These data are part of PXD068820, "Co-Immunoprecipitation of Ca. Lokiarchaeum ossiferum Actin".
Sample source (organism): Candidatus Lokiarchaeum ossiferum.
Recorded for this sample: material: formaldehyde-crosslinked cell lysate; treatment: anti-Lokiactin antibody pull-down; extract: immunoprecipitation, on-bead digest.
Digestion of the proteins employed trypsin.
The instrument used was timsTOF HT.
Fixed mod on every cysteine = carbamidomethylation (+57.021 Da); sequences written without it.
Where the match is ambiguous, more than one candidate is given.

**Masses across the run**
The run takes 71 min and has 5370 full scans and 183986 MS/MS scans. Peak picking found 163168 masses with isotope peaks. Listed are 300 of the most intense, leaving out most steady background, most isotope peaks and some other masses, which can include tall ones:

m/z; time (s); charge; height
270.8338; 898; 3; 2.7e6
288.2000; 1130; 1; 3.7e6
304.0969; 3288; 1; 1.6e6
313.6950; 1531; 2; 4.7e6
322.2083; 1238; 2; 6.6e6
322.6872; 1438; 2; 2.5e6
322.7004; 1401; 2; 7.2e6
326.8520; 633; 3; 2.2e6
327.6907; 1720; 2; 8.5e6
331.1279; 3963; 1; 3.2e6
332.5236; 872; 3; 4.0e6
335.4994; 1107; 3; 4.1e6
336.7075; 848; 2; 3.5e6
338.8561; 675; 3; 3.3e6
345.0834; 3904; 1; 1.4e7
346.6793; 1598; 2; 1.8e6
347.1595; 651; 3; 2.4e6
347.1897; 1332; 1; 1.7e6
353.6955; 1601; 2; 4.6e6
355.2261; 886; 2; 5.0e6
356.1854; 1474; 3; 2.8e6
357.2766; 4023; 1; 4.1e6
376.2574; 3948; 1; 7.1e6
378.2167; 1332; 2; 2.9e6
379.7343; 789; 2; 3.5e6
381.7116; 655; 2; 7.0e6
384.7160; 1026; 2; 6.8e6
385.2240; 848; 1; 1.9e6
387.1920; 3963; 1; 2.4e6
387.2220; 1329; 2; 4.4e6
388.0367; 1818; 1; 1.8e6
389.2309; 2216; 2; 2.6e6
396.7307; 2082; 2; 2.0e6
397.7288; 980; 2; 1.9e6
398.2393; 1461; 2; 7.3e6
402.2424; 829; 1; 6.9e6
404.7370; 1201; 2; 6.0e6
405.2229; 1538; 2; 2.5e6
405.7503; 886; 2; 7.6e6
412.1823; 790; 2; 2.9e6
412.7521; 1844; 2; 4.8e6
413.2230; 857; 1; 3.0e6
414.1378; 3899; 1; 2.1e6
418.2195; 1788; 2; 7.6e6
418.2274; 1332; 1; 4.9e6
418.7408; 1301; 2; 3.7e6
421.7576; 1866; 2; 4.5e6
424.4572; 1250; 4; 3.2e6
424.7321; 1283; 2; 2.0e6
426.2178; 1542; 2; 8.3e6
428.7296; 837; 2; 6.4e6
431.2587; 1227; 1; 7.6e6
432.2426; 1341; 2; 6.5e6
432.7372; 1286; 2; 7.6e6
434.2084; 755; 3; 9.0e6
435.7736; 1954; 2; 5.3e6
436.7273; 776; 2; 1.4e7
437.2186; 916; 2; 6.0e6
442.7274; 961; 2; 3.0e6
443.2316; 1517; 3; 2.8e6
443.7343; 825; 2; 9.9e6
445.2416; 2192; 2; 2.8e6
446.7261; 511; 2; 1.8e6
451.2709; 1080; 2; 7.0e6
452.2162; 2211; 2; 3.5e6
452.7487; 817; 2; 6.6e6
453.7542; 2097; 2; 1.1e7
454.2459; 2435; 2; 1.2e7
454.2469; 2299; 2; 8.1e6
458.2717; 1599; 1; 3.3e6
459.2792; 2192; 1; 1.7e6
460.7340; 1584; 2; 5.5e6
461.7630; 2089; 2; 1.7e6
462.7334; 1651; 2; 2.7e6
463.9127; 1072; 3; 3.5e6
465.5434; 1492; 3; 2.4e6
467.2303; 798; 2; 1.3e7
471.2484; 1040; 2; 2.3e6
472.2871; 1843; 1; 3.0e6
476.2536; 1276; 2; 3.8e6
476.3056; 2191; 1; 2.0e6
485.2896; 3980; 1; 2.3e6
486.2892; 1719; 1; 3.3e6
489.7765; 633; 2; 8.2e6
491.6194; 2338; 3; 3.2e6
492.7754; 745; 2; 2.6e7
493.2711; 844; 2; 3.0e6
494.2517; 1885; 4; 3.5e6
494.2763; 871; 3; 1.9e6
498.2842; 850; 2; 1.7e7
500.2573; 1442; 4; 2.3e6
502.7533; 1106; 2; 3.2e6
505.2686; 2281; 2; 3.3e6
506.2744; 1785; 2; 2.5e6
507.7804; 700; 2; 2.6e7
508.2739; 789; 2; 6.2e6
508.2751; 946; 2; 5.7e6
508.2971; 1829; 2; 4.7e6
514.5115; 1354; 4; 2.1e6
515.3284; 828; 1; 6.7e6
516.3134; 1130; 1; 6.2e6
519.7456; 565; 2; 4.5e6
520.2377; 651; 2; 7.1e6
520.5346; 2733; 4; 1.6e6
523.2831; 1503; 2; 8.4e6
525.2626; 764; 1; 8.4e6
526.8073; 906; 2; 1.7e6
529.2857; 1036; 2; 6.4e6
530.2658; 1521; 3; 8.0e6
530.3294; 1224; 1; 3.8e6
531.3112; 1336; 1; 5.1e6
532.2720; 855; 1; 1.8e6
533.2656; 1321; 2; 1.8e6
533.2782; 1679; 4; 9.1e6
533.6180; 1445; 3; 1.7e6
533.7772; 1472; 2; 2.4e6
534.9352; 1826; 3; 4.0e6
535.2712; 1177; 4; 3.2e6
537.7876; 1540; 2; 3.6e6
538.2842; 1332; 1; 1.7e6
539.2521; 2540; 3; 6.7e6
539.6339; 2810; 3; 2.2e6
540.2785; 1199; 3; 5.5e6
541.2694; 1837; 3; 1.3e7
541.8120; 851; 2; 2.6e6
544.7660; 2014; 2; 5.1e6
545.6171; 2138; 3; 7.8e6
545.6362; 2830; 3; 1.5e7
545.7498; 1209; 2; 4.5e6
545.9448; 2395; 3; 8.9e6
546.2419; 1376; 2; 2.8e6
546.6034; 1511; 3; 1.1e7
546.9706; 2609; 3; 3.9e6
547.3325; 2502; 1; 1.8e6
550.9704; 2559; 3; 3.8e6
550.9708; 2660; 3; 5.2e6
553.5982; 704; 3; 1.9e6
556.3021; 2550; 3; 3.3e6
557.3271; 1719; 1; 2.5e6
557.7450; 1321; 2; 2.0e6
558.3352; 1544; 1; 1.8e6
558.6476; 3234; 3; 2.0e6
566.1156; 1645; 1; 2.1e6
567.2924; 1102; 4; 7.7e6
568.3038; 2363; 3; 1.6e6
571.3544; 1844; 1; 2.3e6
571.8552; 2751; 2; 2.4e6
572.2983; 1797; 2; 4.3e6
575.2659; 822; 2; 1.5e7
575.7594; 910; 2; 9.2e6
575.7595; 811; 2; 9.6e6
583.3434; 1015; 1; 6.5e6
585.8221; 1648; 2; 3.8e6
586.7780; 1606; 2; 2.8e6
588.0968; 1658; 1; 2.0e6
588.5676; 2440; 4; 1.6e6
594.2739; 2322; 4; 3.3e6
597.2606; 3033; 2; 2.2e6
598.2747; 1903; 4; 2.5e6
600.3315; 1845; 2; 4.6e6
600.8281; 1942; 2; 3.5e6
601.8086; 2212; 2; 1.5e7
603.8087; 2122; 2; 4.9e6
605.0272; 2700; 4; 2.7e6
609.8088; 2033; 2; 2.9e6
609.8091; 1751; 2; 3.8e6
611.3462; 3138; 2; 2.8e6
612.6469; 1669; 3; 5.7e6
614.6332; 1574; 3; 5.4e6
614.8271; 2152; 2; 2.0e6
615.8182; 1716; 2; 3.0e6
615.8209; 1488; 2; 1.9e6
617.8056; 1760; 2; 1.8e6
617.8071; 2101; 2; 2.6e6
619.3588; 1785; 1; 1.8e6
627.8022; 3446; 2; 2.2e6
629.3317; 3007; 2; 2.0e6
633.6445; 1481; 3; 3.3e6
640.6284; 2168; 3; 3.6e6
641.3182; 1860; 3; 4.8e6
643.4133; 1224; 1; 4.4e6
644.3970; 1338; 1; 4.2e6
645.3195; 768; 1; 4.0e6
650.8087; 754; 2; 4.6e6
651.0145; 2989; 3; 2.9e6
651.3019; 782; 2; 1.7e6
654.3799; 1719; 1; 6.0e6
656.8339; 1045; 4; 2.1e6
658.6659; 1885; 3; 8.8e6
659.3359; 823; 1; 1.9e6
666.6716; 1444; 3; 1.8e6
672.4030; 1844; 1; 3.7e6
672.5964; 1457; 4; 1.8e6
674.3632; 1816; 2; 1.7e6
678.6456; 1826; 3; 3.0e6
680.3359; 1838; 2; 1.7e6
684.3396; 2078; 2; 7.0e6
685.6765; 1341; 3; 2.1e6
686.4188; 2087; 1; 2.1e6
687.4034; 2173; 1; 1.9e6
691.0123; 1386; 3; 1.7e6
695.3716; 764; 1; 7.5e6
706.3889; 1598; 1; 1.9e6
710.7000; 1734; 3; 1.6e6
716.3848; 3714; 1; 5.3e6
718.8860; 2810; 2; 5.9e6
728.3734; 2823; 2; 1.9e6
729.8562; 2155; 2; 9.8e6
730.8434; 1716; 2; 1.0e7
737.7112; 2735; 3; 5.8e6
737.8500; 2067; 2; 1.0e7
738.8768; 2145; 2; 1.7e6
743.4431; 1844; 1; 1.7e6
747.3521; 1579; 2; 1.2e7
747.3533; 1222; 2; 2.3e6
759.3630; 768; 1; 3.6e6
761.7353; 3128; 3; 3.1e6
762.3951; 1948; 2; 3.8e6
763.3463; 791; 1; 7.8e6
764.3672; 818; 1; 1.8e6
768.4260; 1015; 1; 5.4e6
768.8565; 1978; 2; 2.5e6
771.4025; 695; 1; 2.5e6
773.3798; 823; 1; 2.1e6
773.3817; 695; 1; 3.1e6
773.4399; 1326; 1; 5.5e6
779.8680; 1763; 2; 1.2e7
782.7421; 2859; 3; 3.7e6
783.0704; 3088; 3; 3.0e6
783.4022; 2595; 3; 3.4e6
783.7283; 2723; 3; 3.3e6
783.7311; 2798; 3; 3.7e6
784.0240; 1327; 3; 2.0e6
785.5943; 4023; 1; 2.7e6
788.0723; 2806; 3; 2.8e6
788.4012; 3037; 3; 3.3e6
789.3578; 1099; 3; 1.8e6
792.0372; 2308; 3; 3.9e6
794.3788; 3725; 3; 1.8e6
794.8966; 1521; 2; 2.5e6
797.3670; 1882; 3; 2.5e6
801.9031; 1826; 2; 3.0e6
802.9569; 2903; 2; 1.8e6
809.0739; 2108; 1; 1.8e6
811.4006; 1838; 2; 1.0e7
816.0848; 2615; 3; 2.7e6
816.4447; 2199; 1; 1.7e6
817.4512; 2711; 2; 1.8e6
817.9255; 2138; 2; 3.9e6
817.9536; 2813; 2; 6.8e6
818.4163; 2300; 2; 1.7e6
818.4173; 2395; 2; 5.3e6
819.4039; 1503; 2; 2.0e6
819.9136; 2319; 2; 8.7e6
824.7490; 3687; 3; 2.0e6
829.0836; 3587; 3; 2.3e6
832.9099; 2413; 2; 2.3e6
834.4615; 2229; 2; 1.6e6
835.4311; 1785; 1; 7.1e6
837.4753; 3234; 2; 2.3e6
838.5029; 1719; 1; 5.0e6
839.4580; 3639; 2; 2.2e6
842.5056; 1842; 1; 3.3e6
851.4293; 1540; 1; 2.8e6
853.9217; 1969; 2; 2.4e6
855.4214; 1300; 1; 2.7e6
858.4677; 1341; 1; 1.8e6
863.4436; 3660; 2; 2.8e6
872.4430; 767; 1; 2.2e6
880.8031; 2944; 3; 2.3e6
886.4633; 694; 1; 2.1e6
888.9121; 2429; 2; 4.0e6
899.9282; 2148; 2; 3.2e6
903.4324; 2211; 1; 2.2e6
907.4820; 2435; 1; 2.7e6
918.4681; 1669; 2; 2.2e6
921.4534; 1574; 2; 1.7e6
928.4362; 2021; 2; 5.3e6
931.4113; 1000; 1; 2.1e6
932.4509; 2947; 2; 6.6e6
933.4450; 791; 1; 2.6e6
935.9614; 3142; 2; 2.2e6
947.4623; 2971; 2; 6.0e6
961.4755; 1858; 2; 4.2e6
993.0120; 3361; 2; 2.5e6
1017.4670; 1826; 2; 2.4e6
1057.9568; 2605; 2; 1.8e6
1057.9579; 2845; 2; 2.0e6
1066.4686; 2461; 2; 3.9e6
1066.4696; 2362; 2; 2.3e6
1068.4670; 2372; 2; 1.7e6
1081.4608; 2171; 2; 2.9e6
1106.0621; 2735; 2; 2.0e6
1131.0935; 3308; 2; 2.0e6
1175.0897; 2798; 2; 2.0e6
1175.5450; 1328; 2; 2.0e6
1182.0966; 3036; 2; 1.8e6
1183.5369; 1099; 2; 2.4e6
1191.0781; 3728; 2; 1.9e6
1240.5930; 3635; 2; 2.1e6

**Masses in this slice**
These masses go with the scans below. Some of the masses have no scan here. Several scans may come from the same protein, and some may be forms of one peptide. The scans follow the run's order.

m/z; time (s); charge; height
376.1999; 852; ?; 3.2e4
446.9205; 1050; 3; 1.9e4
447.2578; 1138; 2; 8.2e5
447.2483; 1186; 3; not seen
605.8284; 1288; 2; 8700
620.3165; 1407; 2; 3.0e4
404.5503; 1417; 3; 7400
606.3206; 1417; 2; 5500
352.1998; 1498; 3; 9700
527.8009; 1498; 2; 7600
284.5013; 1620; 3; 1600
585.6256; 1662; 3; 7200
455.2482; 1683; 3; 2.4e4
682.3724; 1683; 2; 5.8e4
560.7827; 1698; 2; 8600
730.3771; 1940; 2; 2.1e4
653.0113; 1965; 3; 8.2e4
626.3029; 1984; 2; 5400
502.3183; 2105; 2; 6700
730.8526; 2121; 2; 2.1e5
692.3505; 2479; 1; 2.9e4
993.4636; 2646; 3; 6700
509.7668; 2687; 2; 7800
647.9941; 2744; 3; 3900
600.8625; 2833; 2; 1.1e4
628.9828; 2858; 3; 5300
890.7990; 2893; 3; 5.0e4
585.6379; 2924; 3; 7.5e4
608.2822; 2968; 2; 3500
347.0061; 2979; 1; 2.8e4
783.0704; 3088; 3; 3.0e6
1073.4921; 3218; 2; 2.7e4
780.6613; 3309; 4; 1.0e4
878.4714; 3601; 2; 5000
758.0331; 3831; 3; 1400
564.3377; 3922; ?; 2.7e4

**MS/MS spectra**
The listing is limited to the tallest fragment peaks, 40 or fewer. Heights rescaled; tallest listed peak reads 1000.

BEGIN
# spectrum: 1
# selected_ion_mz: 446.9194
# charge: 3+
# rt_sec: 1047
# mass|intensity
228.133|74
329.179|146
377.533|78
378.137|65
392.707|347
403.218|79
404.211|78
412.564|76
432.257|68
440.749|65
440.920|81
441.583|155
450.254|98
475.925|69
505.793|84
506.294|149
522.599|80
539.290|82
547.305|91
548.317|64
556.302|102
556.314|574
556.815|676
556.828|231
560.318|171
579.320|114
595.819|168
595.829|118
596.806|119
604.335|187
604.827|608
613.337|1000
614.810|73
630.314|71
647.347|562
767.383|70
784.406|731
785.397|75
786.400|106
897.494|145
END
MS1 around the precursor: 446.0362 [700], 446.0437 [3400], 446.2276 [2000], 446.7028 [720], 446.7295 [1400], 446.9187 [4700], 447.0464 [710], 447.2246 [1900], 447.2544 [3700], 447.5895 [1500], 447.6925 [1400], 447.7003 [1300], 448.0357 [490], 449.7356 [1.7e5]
Proposed peptide: INTLIHSNGNKK (99%)
Source protein: Large ribosomal subunit protein uL23 (rpl23, A0ABY6HVP3)
Annotation:
y_5	560.32
y_6	647.35
y_7	784.41
y_7^2	392.71
y_8	897.49
y_9^2	505.79
y_10^2	556.31
y_11^2	613.34
b_2	228.13
b_3	329.18
y_6-NH3	630.31
y_7-NH3	767.38
y_10-H2O^2	547.31
y_11-H2O^2	604.34
y_11-NH3^2	604.83
precursor-H2O^3	440.92
y_10^2 M+1	556.82

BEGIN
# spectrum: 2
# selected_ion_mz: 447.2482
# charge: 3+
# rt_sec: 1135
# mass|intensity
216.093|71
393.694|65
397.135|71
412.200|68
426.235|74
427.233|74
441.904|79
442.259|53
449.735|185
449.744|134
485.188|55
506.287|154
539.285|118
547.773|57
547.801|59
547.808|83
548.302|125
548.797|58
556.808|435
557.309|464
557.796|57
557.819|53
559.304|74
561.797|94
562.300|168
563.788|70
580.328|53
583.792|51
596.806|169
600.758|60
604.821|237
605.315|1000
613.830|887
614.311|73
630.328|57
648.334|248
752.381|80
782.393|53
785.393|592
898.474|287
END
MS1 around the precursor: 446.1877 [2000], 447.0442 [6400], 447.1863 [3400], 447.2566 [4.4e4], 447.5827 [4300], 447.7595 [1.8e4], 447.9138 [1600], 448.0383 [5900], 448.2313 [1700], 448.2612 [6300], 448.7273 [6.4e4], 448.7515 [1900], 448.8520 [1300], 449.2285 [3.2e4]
Against scan 1, this peptide measures about 0.99 Da heavier. Shifted by that mass, divided by the ion's charge: scan 1's y_6 to 648.33, y_7 to 785.39, y_8 to 898.47, y_9^2 to 506.29, y_10^2 to 556.81.
Proposed peptide: INTLIHSN[Deamidated]GNKK (50%); else INTLIHSNGN[Deamidated]KK (10%)
Too few site-determining ions to place the modification firmly.
Source protein: Large ribosomal subunit protein uL23 (rpl23, A0ABY6HVP3), if the peptide is right
Annotation for the first candidate:
y_6	648.33
y_7	785.39
y_8	898.47
y_8^2	449.74
y_9^2	506.29
y_10^2	556.81
y_11^2	613.83
y_6-H2O	630.33
y_10-H2O^2	547.80
y_10-NH3^2	548.30
y_11-H2O^2	604.82
y_11-NH3^2	605.32
y_10^2 M+1	557.31

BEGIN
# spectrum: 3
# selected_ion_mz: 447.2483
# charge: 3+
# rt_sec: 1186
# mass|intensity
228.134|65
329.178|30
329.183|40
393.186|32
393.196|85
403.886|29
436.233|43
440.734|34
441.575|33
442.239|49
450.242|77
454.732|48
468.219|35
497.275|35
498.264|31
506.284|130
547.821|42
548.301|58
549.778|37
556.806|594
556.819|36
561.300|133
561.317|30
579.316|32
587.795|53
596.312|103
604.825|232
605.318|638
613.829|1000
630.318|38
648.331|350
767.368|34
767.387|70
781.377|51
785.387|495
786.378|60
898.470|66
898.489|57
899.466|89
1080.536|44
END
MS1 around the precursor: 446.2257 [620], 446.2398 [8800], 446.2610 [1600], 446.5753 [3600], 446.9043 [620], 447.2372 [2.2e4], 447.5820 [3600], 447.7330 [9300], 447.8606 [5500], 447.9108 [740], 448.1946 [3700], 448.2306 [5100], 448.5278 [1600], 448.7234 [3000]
Relative to scan 1, the neutral mass is about 0.99 Da heavier. The peaks in common include scan 1's b_2 and b_3. Shifted by that mass, divided by the ion's charge: that scan's y_5 to 561.30, y_6 to 648.33, y_7 to 785.39, y_7^2 to 393.20, y_8 to 898.47.
Proposed peptide: INTLIHSN[Deamidated]GNKK (65%); else INTLIHSNGN[Deamidated]KK (20%)
Too few site-determining ions to place the modification firmly.
Source protein: Large ribosomal subunit protein uL23 (rpl23, A0ABY6HVP3)
Annotation for the first candidate:
y_5	561.30
y_6	648.33
y_7	785.39
y_7^2	393.20
y_8	898.47
y_9^2	506.28
y_10^2	556.81
y_11^2	613.83
b_2	228.13
b_3	329.18
y_6-H2O	630.32
y_7-H2O	767.39
y_8-H2O^2	440.73
y_9-H2O^2	497.28
y_10-NH3^2	548.30
y_11-H2O^2	604.83
y_11-NH3^2	605.32
precursor-NH3^3	441.58

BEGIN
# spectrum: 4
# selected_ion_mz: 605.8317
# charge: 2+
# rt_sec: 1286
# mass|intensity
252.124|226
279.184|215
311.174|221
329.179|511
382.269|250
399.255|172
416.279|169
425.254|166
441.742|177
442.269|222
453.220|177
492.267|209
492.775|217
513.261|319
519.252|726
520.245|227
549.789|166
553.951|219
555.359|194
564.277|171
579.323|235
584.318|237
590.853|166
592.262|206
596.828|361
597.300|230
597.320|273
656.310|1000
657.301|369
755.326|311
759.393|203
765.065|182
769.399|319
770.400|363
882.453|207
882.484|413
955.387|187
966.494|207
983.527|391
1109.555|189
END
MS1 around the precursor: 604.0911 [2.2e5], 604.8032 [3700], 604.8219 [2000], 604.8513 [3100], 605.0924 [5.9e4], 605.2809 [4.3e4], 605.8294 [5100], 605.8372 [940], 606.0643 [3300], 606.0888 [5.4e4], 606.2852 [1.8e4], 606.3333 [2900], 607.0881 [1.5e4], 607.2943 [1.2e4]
Relative to scan 1, this peptide measures about 128.09 Da lighter. Recurring here: that scan's b_3. Moved by the same mass, divided by the ion's charge: scan 1's y_6 to 519.25 (y_5 here), y_7 to 656.31 (y_6 here), y_8 to 769.40 (y_7 here), y_9^2 to 441.74 (y_8^2 here), y_10^2 to 492.27 (y_9^2 here).
Proposed peptide: INTLIHSNGNK (99%)
Source protein: Large ribosomal subunit protein uL23 (rpl23, A0ABY6HVP3)
Annotation:
y_5	519.25
y_6	656.31
y_7	769.40
y_8	882.48
y_8^2	441.74
y_9	983.53
y_9^2	492.27
b_3	329.18
b_4	442.27
b_5	555.36
y_9-NH3	966.49
b_3-H2O	311.17
precursor-H2O^2	596.83
precursor-NH3^2	597.32

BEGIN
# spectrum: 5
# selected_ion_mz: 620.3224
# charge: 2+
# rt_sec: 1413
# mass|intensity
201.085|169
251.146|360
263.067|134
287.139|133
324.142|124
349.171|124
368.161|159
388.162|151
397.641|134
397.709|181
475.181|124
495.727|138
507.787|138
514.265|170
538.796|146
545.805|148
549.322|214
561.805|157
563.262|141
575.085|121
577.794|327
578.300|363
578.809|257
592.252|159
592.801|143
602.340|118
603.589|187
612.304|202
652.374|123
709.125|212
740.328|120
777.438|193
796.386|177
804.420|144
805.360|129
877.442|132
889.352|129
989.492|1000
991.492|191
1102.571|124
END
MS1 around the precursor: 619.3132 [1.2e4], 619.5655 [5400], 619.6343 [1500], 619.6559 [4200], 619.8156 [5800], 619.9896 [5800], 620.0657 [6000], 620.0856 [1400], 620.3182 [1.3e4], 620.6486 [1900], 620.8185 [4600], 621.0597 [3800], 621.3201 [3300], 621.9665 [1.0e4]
Proposed peptide: HIANLVENDSK (99%)
Source protein: Tetratricopeptide repeat protein (NEF87_005049, A0ABY6I265)
Annotation:
y_3	349.17
y_5	592.25
y_7	804.42
y_9	989.49
y_10	1102.57
b_2	251.15
b_5	549.32
b_7	777.44

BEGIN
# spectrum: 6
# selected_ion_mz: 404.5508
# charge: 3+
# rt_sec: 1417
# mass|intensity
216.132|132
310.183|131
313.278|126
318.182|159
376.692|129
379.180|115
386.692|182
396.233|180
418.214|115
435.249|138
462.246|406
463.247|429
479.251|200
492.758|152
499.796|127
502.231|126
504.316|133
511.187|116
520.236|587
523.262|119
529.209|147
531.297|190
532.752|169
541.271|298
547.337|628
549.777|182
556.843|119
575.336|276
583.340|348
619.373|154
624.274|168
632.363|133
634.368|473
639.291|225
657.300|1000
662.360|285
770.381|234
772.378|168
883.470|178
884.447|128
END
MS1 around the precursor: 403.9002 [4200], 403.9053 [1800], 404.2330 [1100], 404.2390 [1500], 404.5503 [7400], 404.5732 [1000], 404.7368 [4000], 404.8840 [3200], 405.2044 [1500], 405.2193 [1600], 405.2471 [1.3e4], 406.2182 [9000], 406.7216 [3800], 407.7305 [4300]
Against scan 4, this peptide measures about 0.98 Da heavier. Moved by the same mass, divided by the ion's charge: scan 4's y_5 to 520.24, y_6 to 657.30, y_7 to 770.38, y_8 to 883.47, y_9^2 to 492.76.
Proposed peptide: INTLIHSN[Deamidated]GNK (95%)
Source protein: Large ribosomal subunit protein uL23 (rpl23, A0ABY6HVP3)
Annotation:
y_3	318.18
y_5	520.24
y_6	657.30
y_7	770.38
y_8	883.47
y_9^2	492.76
y_10^2	549.78
y_5-H2O	502.23
y_6-H2O	639.29
y_7-H2O^2	376.69
y_10-NH3^2	541.27

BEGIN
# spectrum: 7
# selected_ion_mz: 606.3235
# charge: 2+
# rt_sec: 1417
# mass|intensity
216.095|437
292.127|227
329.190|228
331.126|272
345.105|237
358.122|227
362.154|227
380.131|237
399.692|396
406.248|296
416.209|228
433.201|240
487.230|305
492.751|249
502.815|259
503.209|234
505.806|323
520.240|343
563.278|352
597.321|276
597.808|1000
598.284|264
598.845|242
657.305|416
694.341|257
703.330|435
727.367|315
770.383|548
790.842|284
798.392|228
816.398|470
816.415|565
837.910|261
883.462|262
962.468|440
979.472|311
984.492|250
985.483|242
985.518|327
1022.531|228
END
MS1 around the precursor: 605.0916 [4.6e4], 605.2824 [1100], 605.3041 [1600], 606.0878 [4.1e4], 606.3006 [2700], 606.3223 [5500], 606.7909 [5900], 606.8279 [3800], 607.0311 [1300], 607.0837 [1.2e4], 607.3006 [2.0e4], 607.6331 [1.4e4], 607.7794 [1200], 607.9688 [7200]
Proposed peptide: INTLIHSNGN[Deamidated]K (40%); else INTLIHSN[Deamidated]GNK (20%)
Too few site-determining ions to place the modification firmly.
Source protein: Large ribosomal subunit protein uL23 (rpl23, A0ABY6HVP3), if the peptide is right
Annotation for the first candidate:
y_4	433.20
y_5	520.24
y_6	657.31
y_7	770.38
y_8	883.46
y_9	984.49
y_9^2	492.75
y_5-NH3	503.21
precursor-H2O^2	597.32
precursor-NH3^2	597.81

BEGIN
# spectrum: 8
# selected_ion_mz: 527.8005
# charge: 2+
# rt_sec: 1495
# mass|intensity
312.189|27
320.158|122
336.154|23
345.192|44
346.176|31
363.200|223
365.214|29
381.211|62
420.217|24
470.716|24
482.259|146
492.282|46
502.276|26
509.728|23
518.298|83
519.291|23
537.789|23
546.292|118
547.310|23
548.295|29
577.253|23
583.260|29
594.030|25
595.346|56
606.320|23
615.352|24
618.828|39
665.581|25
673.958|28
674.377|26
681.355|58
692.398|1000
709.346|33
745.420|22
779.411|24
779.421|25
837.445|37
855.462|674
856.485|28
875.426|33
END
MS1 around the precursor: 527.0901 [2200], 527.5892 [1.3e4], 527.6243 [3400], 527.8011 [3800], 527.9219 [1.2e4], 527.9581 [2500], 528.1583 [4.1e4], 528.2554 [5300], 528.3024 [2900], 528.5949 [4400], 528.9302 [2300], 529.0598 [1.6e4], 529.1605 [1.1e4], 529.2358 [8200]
Proposed peptide: AKYPITAYK (99%)
Source protein: DUF11 domain-containing protein (NEF87_004105, A0ABY6HWE5)
Annotation:
y_3	381.21
y_4	482.26
y_5	595.35
y_6	692.40
y_7	855.46
y_8^2	492.28
b_3	363.20
b_6	674.38
b_7	745.42
y_7-H2O	837.45
b_3-H2O	345.19
b_3-NH3	346.18
precursor-NH3^2	519.29
internal PIT	312.19
internal TAY	336.15
internal PITAY	546.29

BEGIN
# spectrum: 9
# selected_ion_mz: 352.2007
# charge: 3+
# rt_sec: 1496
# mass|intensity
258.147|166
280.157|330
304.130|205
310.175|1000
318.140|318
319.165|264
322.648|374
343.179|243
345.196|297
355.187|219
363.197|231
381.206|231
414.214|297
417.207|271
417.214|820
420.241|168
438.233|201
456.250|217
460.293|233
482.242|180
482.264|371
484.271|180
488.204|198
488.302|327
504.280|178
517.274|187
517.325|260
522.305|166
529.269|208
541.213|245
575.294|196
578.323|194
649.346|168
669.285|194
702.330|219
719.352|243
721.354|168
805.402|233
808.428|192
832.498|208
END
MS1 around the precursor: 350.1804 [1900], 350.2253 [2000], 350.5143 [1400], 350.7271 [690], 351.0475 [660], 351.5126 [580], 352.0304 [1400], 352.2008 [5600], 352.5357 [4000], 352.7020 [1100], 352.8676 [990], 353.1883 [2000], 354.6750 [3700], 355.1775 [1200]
The same neutral mass as scan 8, at another charge and at about the same time. The peaks in common include scan 8's b_3, y_3 and y_4.
Proposed peptide: AKYPITAYK (95%)
Source protein: DUF11 domain-containing protein (NEF87_004105, A0ABY6HWE5)
Annotation:
y_2	310.18
y_3	381.21
y_4	482.26
b_3	363.20
y_5-NH3	578.32
b_3-H2O	345.20

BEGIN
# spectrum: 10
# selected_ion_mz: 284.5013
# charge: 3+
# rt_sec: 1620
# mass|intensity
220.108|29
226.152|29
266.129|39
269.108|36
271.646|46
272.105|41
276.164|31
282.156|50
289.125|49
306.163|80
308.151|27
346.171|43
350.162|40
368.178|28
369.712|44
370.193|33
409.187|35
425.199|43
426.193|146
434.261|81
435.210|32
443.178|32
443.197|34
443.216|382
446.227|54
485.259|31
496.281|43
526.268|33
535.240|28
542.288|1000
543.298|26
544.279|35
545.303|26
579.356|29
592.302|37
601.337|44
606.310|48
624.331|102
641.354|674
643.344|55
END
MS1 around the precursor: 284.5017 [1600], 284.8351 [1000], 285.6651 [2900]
Proposed peptide: IPVVHMR (99%)
Source protein: DUF11 domain-containing protein (NEF87_004105, A0ABY6HWE5)
Annotation:
y_2	306.16
y_3	443.22
y_4	542.29
y_4^2	271.65
y_5	641.35
y_6^2	369.71
y_3-NH3	426.19
y_5-NH3	624.33
internal HM	269.11
internal VHM	368.18

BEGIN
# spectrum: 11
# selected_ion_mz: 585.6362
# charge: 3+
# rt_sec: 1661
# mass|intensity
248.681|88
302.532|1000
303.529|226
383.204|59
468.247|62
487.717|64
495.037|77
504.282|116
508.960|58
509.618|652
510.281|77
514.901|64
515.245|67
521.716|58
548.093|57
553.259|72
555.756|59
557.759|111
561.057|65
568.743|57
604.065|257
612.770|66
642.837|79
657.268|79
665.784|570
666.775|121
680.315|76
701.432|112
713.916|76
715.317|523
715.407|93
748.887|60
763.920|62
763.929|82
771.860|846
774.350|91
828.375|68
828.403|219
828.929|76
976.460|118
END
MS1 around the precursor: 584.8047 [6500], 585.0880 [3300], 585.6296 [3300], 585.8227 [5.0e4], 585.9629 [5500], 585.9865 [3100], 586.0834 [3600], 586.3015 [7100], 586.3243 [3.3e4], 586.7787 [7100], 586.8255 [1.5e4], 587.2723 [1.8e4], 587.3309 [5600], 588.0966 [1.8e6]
Proposed peptide: VLIVCGHCGEQQAVGK (90%)
Source protein: Transcription elongation factor Elf1 like protein (NEF87_002200, A0ABY6HQY0)
Annotation:
y_9	976.46
y_12^2	665.78
y_13^2	715.32
y_14^2	771.86
y_15^2	828.40
y_12-NH3^2	657.27

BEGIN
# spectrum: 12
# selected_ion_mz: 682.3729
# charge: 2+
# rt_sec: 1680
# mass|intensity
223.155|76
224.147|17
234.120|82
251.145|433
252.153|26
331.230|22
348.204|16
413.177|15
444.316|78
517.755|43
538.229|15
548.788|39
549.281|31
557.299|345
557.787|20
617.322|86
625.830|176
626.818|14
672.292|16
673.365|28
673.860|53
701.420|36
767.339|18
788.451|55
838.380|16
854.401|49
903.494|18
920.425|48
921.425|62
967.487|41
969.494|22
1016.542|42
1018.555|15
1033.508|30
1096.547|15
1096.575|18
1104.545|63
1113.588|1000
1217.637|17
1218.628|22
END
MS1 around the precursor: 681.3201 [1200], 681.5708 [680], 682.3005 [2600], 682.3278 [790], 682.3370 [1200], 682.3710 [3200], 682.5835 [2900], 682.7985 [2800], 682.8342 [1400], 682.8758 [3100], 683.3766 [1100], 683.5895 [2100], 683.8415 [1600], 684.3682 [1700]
Proposed peptide: LHPNNSAADLAIK (99%)
Source protein: Large ribosomal subunit protein uL23 (rpl23, A0ABY6HVP3)
Annotation:
y_4	444.32
y_7	701.42
y_8	788.45
y_10	1016.54
y_11	1113.59
y_11^2	557.30
y_12^2	625.83
b_3	348.20
b_9	920.43
b_10	1033.51
b_11	1104.55
b_12	1217.64
y_11-NH3	1096.58
y_11-NH3^2	548.79
y_12-NH3^2	617.32
a_2	223.16
precursor-H2O^2	673.37
precursor-NH3^2	673.86
internal PNNS	413.18

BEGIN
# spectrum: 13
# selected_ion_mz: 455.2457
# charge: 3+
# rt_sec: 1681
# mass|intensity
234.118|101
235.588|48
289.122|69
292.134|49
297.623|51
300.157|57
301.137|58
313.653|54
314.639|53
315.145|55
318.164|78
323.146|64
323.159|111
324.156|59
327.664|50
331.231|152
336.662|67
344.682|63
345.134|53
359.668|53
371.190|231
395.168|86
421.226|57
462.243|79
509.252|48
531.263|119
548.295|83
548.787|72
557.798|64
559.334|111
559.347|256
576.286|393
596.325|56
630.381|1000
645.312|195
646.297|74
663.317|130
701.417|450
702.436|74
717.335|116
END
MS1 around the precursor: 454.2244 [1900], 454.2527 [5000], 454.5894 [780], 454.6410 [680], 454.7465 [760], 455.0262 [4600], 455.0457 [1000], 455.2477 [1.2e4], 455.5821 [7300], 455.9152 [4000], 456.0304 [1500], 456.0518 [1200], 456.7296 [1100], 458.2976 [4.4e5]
Proposed peptide: LHPNNSAADLAIK (99%)
Source protein: Large ribosomal subunit protein uL23 (rpl23, A0ABY6HVP3)
Annotation:
y_3	331.23
y_5	559.35
y_6	630.38
y_7	701.42
b_4	462.24
b_5	576.29
b_6	663.32
y_11-H2O^2	548.30
y_11-NH3^2	548.79
b_6-H2O	645.31
b_6-NH3	646.30
b_6-H2O^2	323.16
b_7-NH3	717.34
internal AADL	371.19

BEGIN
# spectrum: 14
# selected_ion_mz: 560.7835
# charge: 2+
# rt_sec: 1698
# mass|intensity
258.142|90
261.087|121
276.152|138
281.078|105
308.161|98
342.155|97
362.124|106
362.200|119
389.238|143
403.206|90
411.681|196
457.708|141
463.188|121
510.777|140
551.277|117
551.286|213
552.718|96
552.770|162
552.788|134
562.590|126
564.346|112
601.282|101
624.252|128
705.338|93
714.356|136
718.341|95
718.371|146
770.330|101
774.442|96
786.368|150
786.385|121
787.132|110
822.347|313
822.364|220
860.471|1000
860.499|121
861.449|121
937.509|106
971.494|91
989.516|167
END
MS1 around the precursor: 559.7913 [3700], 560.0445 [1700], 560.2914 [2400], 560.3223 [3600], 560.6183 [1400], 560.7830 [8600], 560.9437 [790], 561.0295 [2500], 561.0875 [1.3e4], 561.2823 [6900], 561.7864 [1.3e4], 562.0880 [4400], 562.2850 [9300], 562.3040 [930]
Proposed peptide: METEQIIEK (98%)
Source protein: Uncharacterized protein (NEF87_002565, A0ABY6HS93)
Annotation:
y_2	276.15
y_3	389.24
y_7	860.47
y_8	989.52
b_2	261.09
y_2-H2O	258.14
y_8-H2O	971.49

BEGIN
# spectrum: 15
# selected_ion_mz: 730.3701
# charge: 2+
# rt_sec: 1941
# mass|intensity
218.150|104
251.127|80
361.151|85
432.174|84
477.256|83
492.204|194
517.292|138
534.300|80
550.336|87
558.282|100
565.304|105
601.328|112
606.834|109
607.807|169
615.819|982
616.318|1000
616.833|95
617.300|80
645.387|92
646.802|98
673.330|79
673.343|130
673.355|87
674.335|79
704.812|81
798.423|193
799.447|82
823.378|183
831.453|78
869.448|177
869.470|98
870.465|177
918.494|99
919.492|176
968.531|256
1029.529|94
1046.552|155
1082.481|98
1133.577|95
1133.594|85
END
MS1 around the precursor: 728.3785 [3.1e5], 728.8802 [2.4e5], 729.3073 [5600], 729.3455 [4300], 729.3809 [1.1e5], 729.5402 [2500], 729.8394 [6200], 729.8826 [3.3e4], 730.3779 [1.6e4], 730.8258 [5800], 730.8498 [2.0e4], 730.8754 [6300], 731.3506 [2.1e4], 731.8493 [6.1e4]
Proposed peptide: DNYVVAHLNATSR (90%)
Source protein: Uncharacterized protein (NEF87_002565, A0ABY6HS93)
Annotation:
y_7	798.42
y_8	869.45
y_9	968.53
y_10^2	534.30
b_4	492.20
y_11-H2O^2	606.83

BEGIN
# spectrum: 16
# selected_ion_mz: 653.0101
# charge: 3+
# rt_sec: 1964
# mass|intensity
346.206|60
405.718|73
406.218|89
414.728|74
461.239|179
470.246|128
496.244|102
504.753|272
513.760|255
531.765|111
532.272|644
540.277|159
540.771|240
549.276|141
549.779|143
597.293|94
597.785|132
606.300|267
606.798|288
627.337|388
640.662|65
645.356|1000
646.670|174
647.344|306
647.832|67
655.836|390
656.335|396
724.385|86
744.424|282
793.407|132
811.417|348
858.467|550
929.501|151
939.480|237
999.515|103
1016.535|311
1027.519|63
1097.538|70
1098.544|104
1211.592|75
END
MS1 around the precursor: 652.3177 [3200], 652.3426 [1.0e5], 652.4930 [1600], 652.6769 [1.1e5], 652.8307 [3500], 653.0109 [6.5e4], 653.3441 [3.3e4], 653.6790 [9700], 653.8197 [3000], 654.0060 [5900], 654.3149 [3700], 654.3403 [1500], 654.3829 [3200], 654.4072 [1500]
Proposed peptide: not identified

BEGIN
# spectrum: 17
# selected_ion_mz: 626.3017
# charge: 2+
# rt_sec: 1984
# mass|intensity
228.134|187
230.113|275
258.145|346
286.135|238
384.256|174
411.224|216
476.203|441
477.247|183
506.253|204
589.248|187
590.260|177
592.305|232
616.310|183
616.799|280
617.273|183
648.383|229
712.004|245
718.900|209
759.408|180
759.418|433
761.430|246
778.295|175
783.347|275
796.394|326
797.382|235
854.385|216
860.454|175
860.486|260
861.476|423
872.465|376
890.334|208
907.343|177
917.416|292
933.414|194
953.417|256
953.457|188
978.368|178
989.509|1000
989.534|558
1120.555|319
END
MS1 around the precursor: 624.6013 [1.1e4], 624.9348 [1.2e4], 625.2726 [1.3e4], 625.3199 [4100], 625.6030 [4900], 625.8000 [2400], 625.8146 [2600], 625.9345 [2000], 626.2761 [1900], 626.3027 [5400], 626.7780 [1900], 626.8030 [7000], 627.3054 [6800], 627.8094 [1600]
Proposed peptide: MMETEQIIEK (90%)
Source protein: Uncharacterized protein (NEF87_002565, A0ABY6HS93)
Annotation:
y_6	759.42
y_7	860.49
y_8	989.51
y_9	1120.56
y_2-H2O	258.15

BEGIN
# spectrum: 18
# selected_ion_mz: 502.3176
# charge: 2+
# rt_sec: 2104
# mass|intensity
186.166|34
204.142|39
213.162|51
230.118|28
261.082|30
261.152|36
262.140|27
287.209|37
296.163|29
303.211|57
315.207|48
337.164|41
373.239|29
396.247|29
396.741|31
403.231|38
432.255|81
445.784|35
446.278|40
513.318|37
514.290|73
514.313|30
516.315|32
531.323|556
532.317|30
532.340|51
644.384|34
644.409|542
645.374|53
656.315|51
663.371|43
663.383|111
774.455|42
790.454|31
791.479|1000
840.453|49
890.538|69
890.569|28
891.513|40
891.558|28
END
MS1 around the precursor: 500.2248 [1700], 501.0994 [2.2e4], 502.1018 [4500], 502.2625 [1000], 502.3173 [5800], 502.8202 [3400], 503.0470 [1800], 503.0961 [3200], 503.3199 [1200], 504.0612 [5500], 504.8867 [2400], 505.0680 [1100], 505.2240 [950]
Proposed peptide: LVFIVERK (99%)
Source protein: Large ribosomal subunit protein uL23 (rpl23, A0ABY6HVP3)
Annotation:
y_2	303.21
y_3	432.26
y_4	531.32
y_5	644.41
y_6	791.48
y_6^2	396.25
y_7	890.54
y_7^2	445.78
b_2	213.16
y_4-H2O	513.32
y_4-NH3	514.29
y_6-NH3	774.46

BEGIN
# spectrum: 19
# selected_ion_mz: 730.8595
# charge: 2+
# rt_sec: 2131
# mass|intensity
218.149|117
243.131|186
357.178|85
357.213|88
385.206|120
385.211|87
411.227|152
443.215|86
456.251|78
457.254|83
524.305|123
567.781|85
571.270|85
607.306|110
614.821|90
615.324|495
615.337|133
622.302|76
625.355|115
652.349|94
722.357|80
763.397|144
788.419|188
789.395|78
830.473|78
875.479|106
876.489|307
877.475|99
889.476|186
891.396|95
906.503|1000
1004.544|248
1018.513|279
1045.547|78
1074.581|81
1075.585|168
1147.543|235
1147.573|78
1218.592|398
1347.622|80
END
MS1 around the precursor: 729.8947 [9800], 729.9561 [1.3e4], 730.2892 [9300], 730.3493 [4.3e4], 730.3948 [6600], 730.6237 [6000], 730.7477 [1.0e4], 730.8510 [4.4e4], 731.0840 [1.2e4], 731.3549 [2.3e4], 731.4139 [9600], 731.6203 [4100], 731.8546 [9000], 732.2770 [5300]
Proposed peptide: IEAEETYTITYK (99%)
Source protein: DUF11 domain-containing protein (NEF87_004105, A0ABY6HWE5)
Annotation:
y_3	411.23
y_4	524.31
y_5	625.36
y_6	788.42
y_7	889.48
y_8	1018.51
y_9	1147.54
y_10	1218.59
y_11	1347.62
b_2	243.13
b_4	443.22
precursor-NH3^2	722.36

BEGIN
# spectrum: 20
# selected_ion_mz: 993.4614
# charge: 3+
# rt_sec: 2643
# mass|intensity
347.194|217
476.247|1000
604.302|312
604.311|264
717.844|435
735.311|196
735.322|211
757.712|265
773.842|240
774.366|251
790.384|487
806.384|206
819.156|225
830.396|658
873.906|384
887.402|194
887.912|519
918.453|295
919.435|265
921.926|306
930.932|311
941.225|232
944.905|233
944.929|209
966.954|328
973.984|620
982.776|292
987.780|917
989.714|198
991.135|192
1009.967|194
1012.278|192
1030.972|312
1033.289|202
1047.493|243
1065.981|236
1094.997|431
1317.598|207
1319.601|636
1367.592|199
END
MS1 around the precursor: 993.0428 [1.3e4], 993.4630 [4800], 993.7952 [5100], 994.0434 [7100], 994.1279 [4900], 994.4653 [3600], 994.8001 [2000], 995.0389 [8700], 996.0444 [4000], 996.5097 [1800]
Proposed peptide: ALEEYELNKDPEDLSNAEQWQETAR (99%)
Source protein: Transcription elongation factor Elf1 like protein (NEF87_002200, A0ABY6HQY0)
Annotation:
y_4	476.25
y_5	604.30
y_6	790.38
y_7	918.45
y_8	1047.49
y_11	1319.60
y_13^2	774.37
y_15^2	887.40
y_16^2	944.93
y_18^2	1065.98
b_6	735.32
b_13^2	773.84
b_14^2	830.40
b_15^2	873.91
b_16^2	930.93
b_18^2	1030.97
b_19^2	1095.00
b_16-H2O^2	921.93
precursor-NH3^3	987.78

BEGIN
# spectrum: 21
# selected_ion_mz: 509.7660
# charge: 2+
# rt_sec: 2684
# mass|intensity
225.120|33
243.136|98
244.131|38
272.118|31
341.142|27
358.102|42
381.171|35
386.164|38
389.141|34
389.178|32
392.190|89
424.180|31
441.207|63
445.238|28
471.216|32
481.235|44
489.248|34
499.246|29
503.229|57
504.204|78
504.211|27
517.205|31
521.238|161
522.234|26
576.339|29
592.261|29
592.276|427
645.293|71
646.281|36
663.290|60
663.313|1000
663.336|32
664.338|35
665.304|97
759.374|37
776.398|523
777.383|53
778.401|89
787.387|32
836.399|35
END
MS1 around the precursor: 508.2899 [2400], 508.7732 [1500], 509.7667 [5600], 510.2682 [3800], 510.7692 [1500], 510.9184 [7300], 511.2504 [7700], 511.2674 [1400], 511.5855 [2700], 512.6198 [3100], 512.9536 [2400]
Proposed peptide: [Acetyl]-SLLAAENMK (99%)
Source protein: Transcription regulator TrmB C-terminal domain-containing protein (NEF87_003930, A0ABY6HW55)
Annotation:
y_3	392.19
y_4	521.24
y_5	592.28
y_6	663.31
y_7	776.40
y_8^2	445.24
b_2	243.14
y_4-H2O	503.23
y_4-NH3	504.21
y_6-H2O	645.29
y_6-NH3	646.28
y_7-NH3	759.37
b_2-H2O	225.12
internal AAEN	386.16

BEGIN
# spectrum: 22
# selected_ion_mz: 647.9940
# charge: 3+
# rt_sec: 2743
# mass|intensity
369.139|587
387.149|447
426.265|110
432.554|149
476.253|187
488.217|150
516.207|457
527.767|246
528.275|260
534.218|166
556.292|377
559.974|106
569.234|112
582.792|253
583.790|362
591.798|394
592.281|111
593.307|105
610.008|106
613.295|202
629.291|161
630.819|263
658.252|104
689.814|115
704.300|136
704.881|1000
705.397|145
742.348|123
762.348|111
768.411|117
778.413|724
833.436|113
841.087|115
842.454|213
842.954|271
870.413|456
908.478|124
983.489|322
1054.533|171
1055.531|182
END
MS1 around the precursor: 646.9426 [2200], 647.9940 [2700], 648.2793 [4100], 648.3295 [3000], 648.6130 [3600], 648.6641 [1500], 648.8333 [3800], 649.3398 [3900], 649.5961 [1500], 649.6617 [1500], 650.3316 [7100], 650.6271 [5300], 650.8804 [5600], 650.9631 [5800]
Proposed peptide: EEQFILQAIQEHGQSGK (99%)
Source protein: Uncharacterized protein (NEF87_001432, A0ABY6HQI2)
Annotation:
y_5	476.25
y_6	613.30
y_7	742.35
y_8	870.41
y_9	983.49
y_10	1054.53
y_10^2	527.77
y_11^2	591.80
y_13^2	704.88
y_14^2	778.41
y_15^2	842.45
b_3	387.15
b_4	534.22
y_11-H2O^2	582.79
y_15-H2O^2	833.44
b_3-H2O	369.14
b_4-H2O	516.21
b_5-H2O	629.29
b_9-NH3	1055.53
y_15^2 M+1	842.95

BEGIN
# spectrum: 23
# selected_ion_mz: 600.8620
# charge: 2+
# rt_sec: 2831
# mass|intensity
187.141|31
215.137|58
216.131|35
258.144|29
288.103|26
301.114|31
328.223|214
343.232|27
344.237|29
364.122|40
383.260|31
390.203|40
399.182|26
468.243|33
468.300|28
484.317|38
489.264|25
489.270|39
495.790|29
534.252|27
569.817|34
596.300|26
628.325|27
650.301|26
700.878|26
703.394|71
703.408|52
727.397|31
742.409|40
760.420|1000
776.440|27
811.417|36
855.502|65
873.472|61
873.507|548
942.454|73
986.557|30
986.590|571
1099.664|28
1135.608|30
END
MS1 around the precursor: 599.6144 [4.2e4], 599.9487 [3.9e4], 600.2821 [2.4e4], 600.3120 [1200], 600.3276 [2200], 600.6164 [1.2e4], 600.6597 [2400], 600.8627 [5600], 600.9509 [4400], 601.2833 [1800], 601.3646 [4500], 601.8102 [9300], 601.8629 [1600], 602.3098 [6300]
Proposed peptide: TILIGTLVNEK (99%)
Source protein: Transcription regulator TrmB C-terminal domain-containing protein (NEF87_003930, A0ABY6HW55)
Annotation:
y_3	390.20
y_4	489.26
y_6	703.39
y_7	760.42
y_8	873.51
y_9	986.59
y_10	1099.66
b_2	215.14
b_3	328.22
y_2-H2O	258.14
y_7-H2O	742.41
y_8-H2O	855.50
a_2	187.14

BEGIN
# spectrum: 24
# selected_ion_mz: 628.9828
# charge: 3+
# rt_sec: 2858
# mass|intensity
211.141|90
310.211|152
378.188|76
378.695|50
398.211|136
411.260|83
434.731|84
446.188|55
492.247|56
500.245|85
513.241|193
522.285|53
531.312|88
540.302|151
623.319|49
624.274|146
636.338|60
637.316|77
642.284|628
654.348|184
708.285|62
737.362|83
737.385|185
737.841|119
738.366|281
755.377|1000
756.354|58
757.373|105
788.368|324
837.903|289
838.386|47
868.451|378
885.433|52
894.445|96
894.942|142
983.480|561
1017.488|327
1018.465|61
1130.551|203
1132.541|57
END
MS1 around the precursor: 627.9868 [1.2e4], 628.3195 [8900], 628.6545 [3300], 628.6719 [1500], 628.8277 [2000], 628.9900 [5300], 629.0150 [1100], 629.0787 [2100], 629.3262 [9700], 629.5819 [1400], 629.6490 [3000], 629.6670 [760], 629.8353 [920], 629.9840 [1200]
Proposed peptide: PLVTENTFDLIEDHNK (99%)
Source protein: Large ribosomal subunit protein uL23 (rpl23, A0ABY6HVP3)
Annotation:
y_3	398.21
y_4	513.24
y_5	642.28
y_6^2	378.19
y_7	868.45
y_7^2	434.73
y_8	983.48
y_8^2	492.25
y_12^2	737.84
y_13^2	788.37
y_14^2	837.90
y_15^2	894.45
b_2	211.14
b_3	310.21
b_4	411.26
b_5	540.30
b_6	654.35
b_9	1017.49
y_5-H2O	624.27
y_6-H2O	737.36
b_6-H2O	636.34
b_6-NH3	637.32
b_7-H2O	737.39
b_7-NH3	738.37
b_8-NH3	885.43
internal TENT	446.19
y_15^2 M+1	894.94

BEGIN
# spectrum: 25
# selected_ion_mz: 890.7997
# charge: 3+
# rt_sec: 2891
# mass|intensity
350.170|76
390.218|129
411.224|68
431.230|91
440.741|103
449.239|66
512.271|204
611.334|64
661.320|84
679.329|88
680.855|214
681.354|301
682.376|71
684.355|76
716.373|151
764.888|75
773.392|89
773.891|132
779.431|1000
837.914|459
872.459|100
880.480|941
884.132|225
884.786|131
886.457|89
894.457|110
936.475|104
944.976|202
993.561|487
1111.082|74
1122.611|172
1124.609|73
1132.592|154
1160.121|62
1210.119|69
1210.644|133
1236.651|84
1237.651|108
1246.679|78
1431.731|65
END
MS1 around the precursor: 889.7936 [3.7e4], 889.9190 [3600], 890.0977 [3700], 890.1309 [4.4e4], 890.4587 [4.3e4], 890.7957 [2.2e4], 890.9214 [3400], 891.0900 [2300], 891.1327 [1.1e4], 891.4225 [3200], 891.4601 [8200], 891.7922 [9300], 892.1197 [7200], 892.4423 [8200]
Proposed peptide: unassigned

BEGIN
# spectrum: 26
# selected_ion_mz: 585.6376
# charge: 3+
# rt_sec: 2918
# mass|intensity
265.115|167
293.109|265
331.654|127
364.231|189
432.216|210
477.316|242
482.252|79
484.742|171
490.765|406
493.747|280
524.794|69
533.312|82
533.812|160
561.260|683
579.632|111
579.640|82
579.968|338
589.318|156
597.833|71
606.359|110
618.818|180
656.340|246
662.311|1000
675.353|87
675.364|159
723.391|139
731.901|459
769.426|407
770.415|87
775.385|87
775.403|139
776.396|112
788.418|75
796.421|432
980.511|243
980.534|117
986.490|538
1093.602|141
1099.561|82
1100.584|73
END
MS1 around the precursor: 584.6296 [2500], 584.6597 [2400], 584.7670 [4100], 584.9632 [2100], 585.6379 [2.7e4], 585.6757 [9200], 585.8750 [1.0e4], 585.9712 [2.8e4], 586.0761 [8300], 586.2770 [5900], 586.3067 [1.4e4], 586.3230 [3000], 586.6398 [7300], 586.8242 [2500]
Proposed peptide: none found

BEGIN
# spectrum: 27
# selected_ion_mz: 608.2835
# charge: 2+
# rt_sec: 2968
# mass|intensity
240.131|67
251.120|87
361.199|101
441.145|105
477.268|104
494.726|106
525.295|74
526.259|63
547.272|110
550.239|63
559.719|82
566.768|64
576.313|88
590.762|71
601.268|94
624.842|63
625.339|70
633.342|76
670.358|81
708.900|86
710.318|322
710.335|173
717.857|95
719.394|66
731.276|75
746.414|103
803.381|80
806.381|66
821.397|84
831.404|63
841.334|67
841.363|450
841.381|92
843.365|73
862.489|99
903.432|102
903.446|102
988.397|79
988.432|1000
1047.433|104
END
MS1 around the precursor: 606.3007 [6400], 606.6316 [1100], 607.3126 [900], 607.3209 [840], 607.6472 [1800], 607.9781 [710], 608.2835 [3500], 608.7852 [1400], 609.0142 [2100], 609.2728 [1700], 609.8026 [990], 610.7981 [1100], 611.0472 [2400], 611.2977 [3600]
Proposed peptide: NIFMYGEWR (99%)
Source protein: N-acetyltransferase domain-containing protein (NEF87_000508, A0ABY6HLP2)
Annotation:
y_2	361.20
y_4	547.27
y_5	710.32
y_6	841.36
y_7	988.43
y_7^2	494.73

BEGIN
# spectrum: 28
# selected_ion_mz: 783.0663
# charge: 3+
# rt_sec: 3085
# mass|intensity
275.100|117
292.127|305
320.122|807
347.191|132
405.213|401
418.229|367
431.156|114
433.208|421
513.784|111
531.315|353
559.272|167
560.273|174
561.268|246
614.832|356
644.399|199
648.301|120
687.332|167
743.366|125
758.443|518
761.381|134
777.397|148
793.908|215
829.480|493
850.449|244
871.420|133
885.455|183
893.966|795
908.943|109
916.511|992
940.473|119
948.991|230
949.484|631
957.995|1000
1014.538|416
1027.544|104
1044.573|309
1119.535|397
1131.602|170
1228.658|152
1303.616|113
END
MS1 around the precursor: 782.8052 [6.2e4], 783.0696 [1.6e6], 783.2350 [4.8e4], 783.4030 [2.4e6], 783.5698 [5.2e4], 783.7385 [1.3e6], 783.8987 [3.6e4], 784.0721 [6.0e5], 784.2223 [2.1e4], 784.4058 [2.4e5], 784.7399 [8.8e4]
Proposed peptide: no confident match
Several fragments fit a peptide of similar m/z: NGFIQSLKDDPSQSANLLAEAK, 3+, precursor 782.73. Ions: y_3 347.19, y_4 418.23, y_5 531.32, y_6 644.40, y_7 758.44, y_8 829.48, y_9 916.51, y_10 1044.57, y_11 1131.60, y_12 1228.66

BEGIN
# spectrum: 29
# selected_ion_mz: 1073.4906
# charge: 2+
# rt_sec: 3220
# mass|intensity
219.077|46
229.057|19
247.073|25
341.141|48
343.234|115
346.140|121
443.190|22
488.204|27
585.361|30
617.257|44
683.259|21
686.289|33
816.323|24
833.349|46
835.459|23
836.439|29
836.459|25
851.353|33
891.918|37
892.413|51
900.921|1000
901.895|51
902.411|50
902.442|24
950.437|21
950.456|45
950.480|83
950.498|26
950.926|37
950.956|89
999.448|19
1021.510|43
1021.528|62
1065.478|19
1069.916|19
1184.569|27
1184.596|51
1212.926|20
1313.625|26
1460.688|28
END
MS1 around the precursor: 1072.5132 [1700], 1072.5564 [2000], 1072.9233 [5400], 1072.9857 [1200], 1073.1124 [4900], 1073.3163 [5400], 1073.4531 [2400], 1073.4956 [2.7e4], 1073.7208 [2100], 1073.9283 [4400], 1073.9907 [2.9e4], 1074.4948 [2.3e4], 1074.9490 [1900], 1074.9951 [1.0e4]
Proposed peptide: DMVPENFEYADYSLEPVK (99%)
Source protein: DUF11 domain-containing protein (NEF87_004105, A0ABY6HWE5)
Annotation:
y_3	343.23
y_5	585.36
y_7	835.46
y_8	950.48
y_9	1021.53
y_10	1184.60
y_11	1313.63
y_12	1460.69
y_15^2	900.92
y_16^2	950.46
b_2	247.07
b_3	346.14
b_4	443.19
b_6	686.29
b_7	833.35
y_15-H2O^2	891.92
y_15-NH3^2	892.41
b_7-NH3	816.32
a_2	219.08
internal PENFE	617.26
y_7 M+1	836.46

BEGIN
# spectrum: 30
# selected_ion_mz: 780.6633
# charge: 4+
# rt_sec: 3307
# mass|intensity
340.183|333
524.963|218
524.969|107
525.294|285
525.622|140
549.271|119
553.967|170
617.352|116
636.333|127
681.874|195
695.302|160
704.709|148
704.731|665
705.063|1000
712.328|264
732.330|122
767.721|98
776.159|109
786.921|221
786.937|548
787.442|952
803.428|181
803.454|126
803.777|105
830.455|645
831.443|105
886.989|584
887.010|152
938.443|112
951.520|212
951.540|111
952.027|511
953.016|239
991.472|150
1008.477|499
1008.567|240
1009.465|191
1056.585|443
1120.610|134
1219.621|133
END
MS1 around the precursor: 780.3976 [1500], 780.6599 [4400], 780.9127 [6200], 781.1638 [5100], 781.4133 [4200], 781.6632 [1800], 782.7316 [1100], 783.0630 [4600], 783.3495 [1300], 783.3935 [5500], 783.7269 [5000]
Proposed peptide: YLGNTYPAGAPLEISPIEEPRIPVVHMR (90%)
Source protein: DUF11 domain-containing protein (NEF87_004105, A0ABY6HWE5)
Annotation:
y_10^2	617.35
y_11^2	681.87
y_13^2	786.94
y_13^3	524.96
y_14^2	830.46
y_14^3	553.97
y_15^2	886.99
y_16^2	951.52
y_18^2	1056.59
y_18^3	704.73
y_20^2	1120.61
y_22^3	803.45
b_5	549.27
b_6	712.33
b_10	1008.48
b_6-NH3	695.30
precursor-H2O^4	776.16
y_13^3 M+1	525.29
y_18^3 M+1	705.06
y_13^2 M+1	787.44

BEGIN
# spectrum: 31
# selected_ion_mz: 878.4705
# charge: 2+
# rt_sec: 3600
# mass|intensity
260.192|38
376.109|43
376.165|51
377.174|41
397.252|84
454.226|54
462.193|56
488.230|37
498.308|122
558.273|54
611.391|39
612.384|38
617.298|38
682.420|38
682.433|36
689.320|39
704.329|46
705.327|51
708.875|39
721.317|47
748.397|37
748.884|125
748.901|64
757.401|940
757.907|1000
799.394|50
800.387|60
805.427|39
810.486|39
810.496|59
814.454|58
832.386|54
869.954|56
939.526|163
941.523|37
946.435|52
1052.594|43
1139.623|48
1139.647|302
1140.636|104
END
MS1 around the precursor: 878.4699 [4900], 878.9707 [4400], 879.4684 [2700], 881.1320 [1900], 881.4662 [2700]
Proposed peptide: [Acetyl]-SLPNYSLEQALTHLK (99%)
Source protein: Tetratricopeptide repeat protein (NEF87_005049, A0ABY6I265)
Annotation:
y_2	260.19
y_3	397.25
y_4	498.31
y_5	611.39
y_6	682.42
y_7	810.49
y_8	939.53
y_9	1052.59
y_10	1139.65
y_12^2	708.88
y_13^2	757.40
b_4	454.23
b_5	617.30
b_6	704.33
b_8	946.44
b_13^2	748.88
b_14^2	805.43
y_13-H2O^2	748.40
b_7-H2O	799.39
b_7-NH3	800.39
precursor-NH3^2	869.95
y_13-H2O^2 M+1	748.90
y_13^2 M+1	757.91

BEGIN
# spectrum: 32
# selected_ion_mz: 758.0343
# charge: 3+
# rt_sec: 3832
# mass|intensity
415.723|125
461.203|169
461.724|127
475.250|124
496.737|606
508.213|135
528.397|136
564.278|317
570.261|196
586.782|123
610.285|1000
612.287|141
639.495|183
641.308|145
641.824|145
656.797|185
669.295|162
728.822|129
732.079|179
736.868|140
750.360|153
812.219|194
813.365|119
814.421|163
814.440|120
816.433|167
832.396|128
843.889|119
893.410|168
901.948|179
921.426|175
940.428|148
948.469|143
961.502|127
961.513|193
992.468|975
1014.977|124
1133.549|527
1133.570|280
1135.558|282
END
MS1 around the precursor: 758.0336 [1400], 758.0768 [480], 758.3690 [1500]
Proposed peptide: HELTEPVDAFGDFIDIYYK (90%)
Source protein: Transcription elongation factor Elf1 like protein (NEF87_002200, A0ABY6HQY0)
Annotation:
y_6	814.44
y_7	961.50
y_9	1133.55
b_5	610.29
b_8	921.43
b_9	992.47
b_9^2	496.74
b_10^2	570.26
b_15^2	843.89

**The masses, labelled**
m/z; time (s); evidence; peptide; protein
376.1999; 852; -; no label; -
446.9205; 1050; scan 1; INTLIHSNGNKK; rpl23
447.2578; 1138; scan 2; INTLIHSN[Deamidated]GNKK (uncertain); rpl23, if the peptide is right
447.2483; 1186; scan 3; INTLIHSN[Deamidated]GNKK (site uncertain); rpl23
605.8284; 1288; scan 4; INTLIHSNGNK; rpl23
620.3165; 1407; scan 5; HIANLVENDSK; Tetratricopeptide repeat protein (A0ABY6I265)
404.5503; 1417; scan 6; INTLIHSN[Deamidated]GNK; rpl23
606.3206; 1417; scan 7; INTLIHSNGN[Deamidated]K (only a guess); rpl23, if the peptide is right
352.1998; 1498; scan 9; AKYPITAYK; DUF11 domain-containing protein (A0ABY6HWE5)
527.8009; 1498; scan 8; AKYPITAYK; DUF11 domain-containing protein (A0ABY6HWE5)
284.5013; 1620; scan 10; IPVVHMR; DUF11 domain-containing protein (A0ABY6HWE5)
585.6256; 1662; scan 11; VLIVCGHCGEQQAVGK; Transcription elongation factor Elf1 like protein (A0ABY6HQY0)
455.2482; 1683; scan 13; LHPNNSAADLAIK; rpl23
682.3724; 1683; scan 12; LHPNNSAADLAIK; rpl23
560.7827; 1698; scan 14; METEQIIEK; Uncharacterized protein (A0ABY6HS93)
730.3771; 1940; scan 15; DNYVVAHLNATSR; Uncharacterized protein (A0ABY6HS93)
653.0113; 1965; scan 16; no label; -
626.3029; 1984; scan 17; MMETEQIIEK; Uncharacterized protein (A0ABY6HS93)
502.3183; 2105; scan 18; LVFIVERK; rpl23
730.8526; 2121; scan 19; IEAEETYTITYK; DUF11 domain-containing protein (A0ABY6HWE5)
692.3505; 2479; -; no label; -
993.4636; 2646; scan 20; ALEEYELNKDPEDLSNAEQWQETAR; Transcription elongation factor Elf1 like protein (A0ABY6HQY0)
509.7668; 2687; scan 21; [Acetyl]-SLLAAENMK; Transcription regulator TrmB C-terminal domain-containing protein (A0ABY6HW55)
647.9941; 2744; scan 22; EEQFILQAIQEHGQSGK; Uncharacterized protein (A0ABY6HQI2)
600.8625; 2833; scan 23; TILIGTLVNEK; Transcription regulator TrmB C-terminal domain-containing protein (A0ABY6HW55)
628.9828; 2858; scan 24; PLVTENTFDLIEDHNK; rpl23
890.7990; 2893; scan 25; no label; -
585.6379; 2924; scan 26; no label; -
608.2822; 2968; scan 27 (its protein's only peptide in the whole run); NIFMYGEWR; N-acetyltransferase domain-containing protein (A0ABY6HLP2) (rests on one peptide)
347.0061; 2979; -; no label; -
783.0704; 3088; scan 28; no label; -
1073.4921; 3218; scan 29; DMVPENFEYADYSLEPVK; DUF11 domain-containing protein (A0ABY6HWE5)
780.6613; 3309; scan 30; YLGNTYPAGAPLEISPIEEPRIPVVHMR; DUF11 domain-containing protein (A0ABY6HWE5)
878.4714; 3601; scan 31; [Acetyl]-SLPNYSLEQALTHLK; Tetratricopeptide repeat protein (A0ABY6I265)
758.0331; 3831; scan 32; HELTEPVDAFGDFIDIYYK; Transcription elongation factor Elf1 like protein (A0ABY6HQY0)
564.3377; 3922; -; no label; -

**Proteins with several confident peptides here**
- Scans 1, 3, 4, 6, 12, 13, 18 and 24: 5 peptides of Large ribosomal subunit protein uL23 (rpl23, A0ABY6HVP3). These scans cover residues 12-35, 56-67 and 72-84 of its 88 residues. Scans 2 and 7 may belong here too.
- Scans 5 and 31: 2 peptides of Tetratricopeptide repeat protein (NEF87_005049, A0ABY6I265). These scans cover residues 2-16 and 212-222 of its 768 residues.
- Scans 8, 9, 10, 19, 29 and 30: 5 peptides of DUF11 domain-containing protein (NEF87_004105, A0ABY6HWE5). These scans cover residues 615-623, 636-663, 702-719 and 736-747 of its 764 residues.
- Scans 11, 20 and 32: 3 peptides of Transcription elongation factor Elf1 like protein (NEF87_002200, A0ABY6HQY0). These scans cover residues 42-76 and 117-141 of its 206 residues.
- Scans 14, 15 and 17: 3 peptides of Uncharacterized protein (NEF87_002565, A0ABY6HS93). These scans cover residues 1-10 and 97-109 of its 127 residues.
- Scans 21 and 23: 2 peptides of Transcription regulator TrmB C-terminal domain-containing protein (NEF87_003930, A0ABY6HW55). These scans cover residues 2-10 and 143-153 of its 173 residues.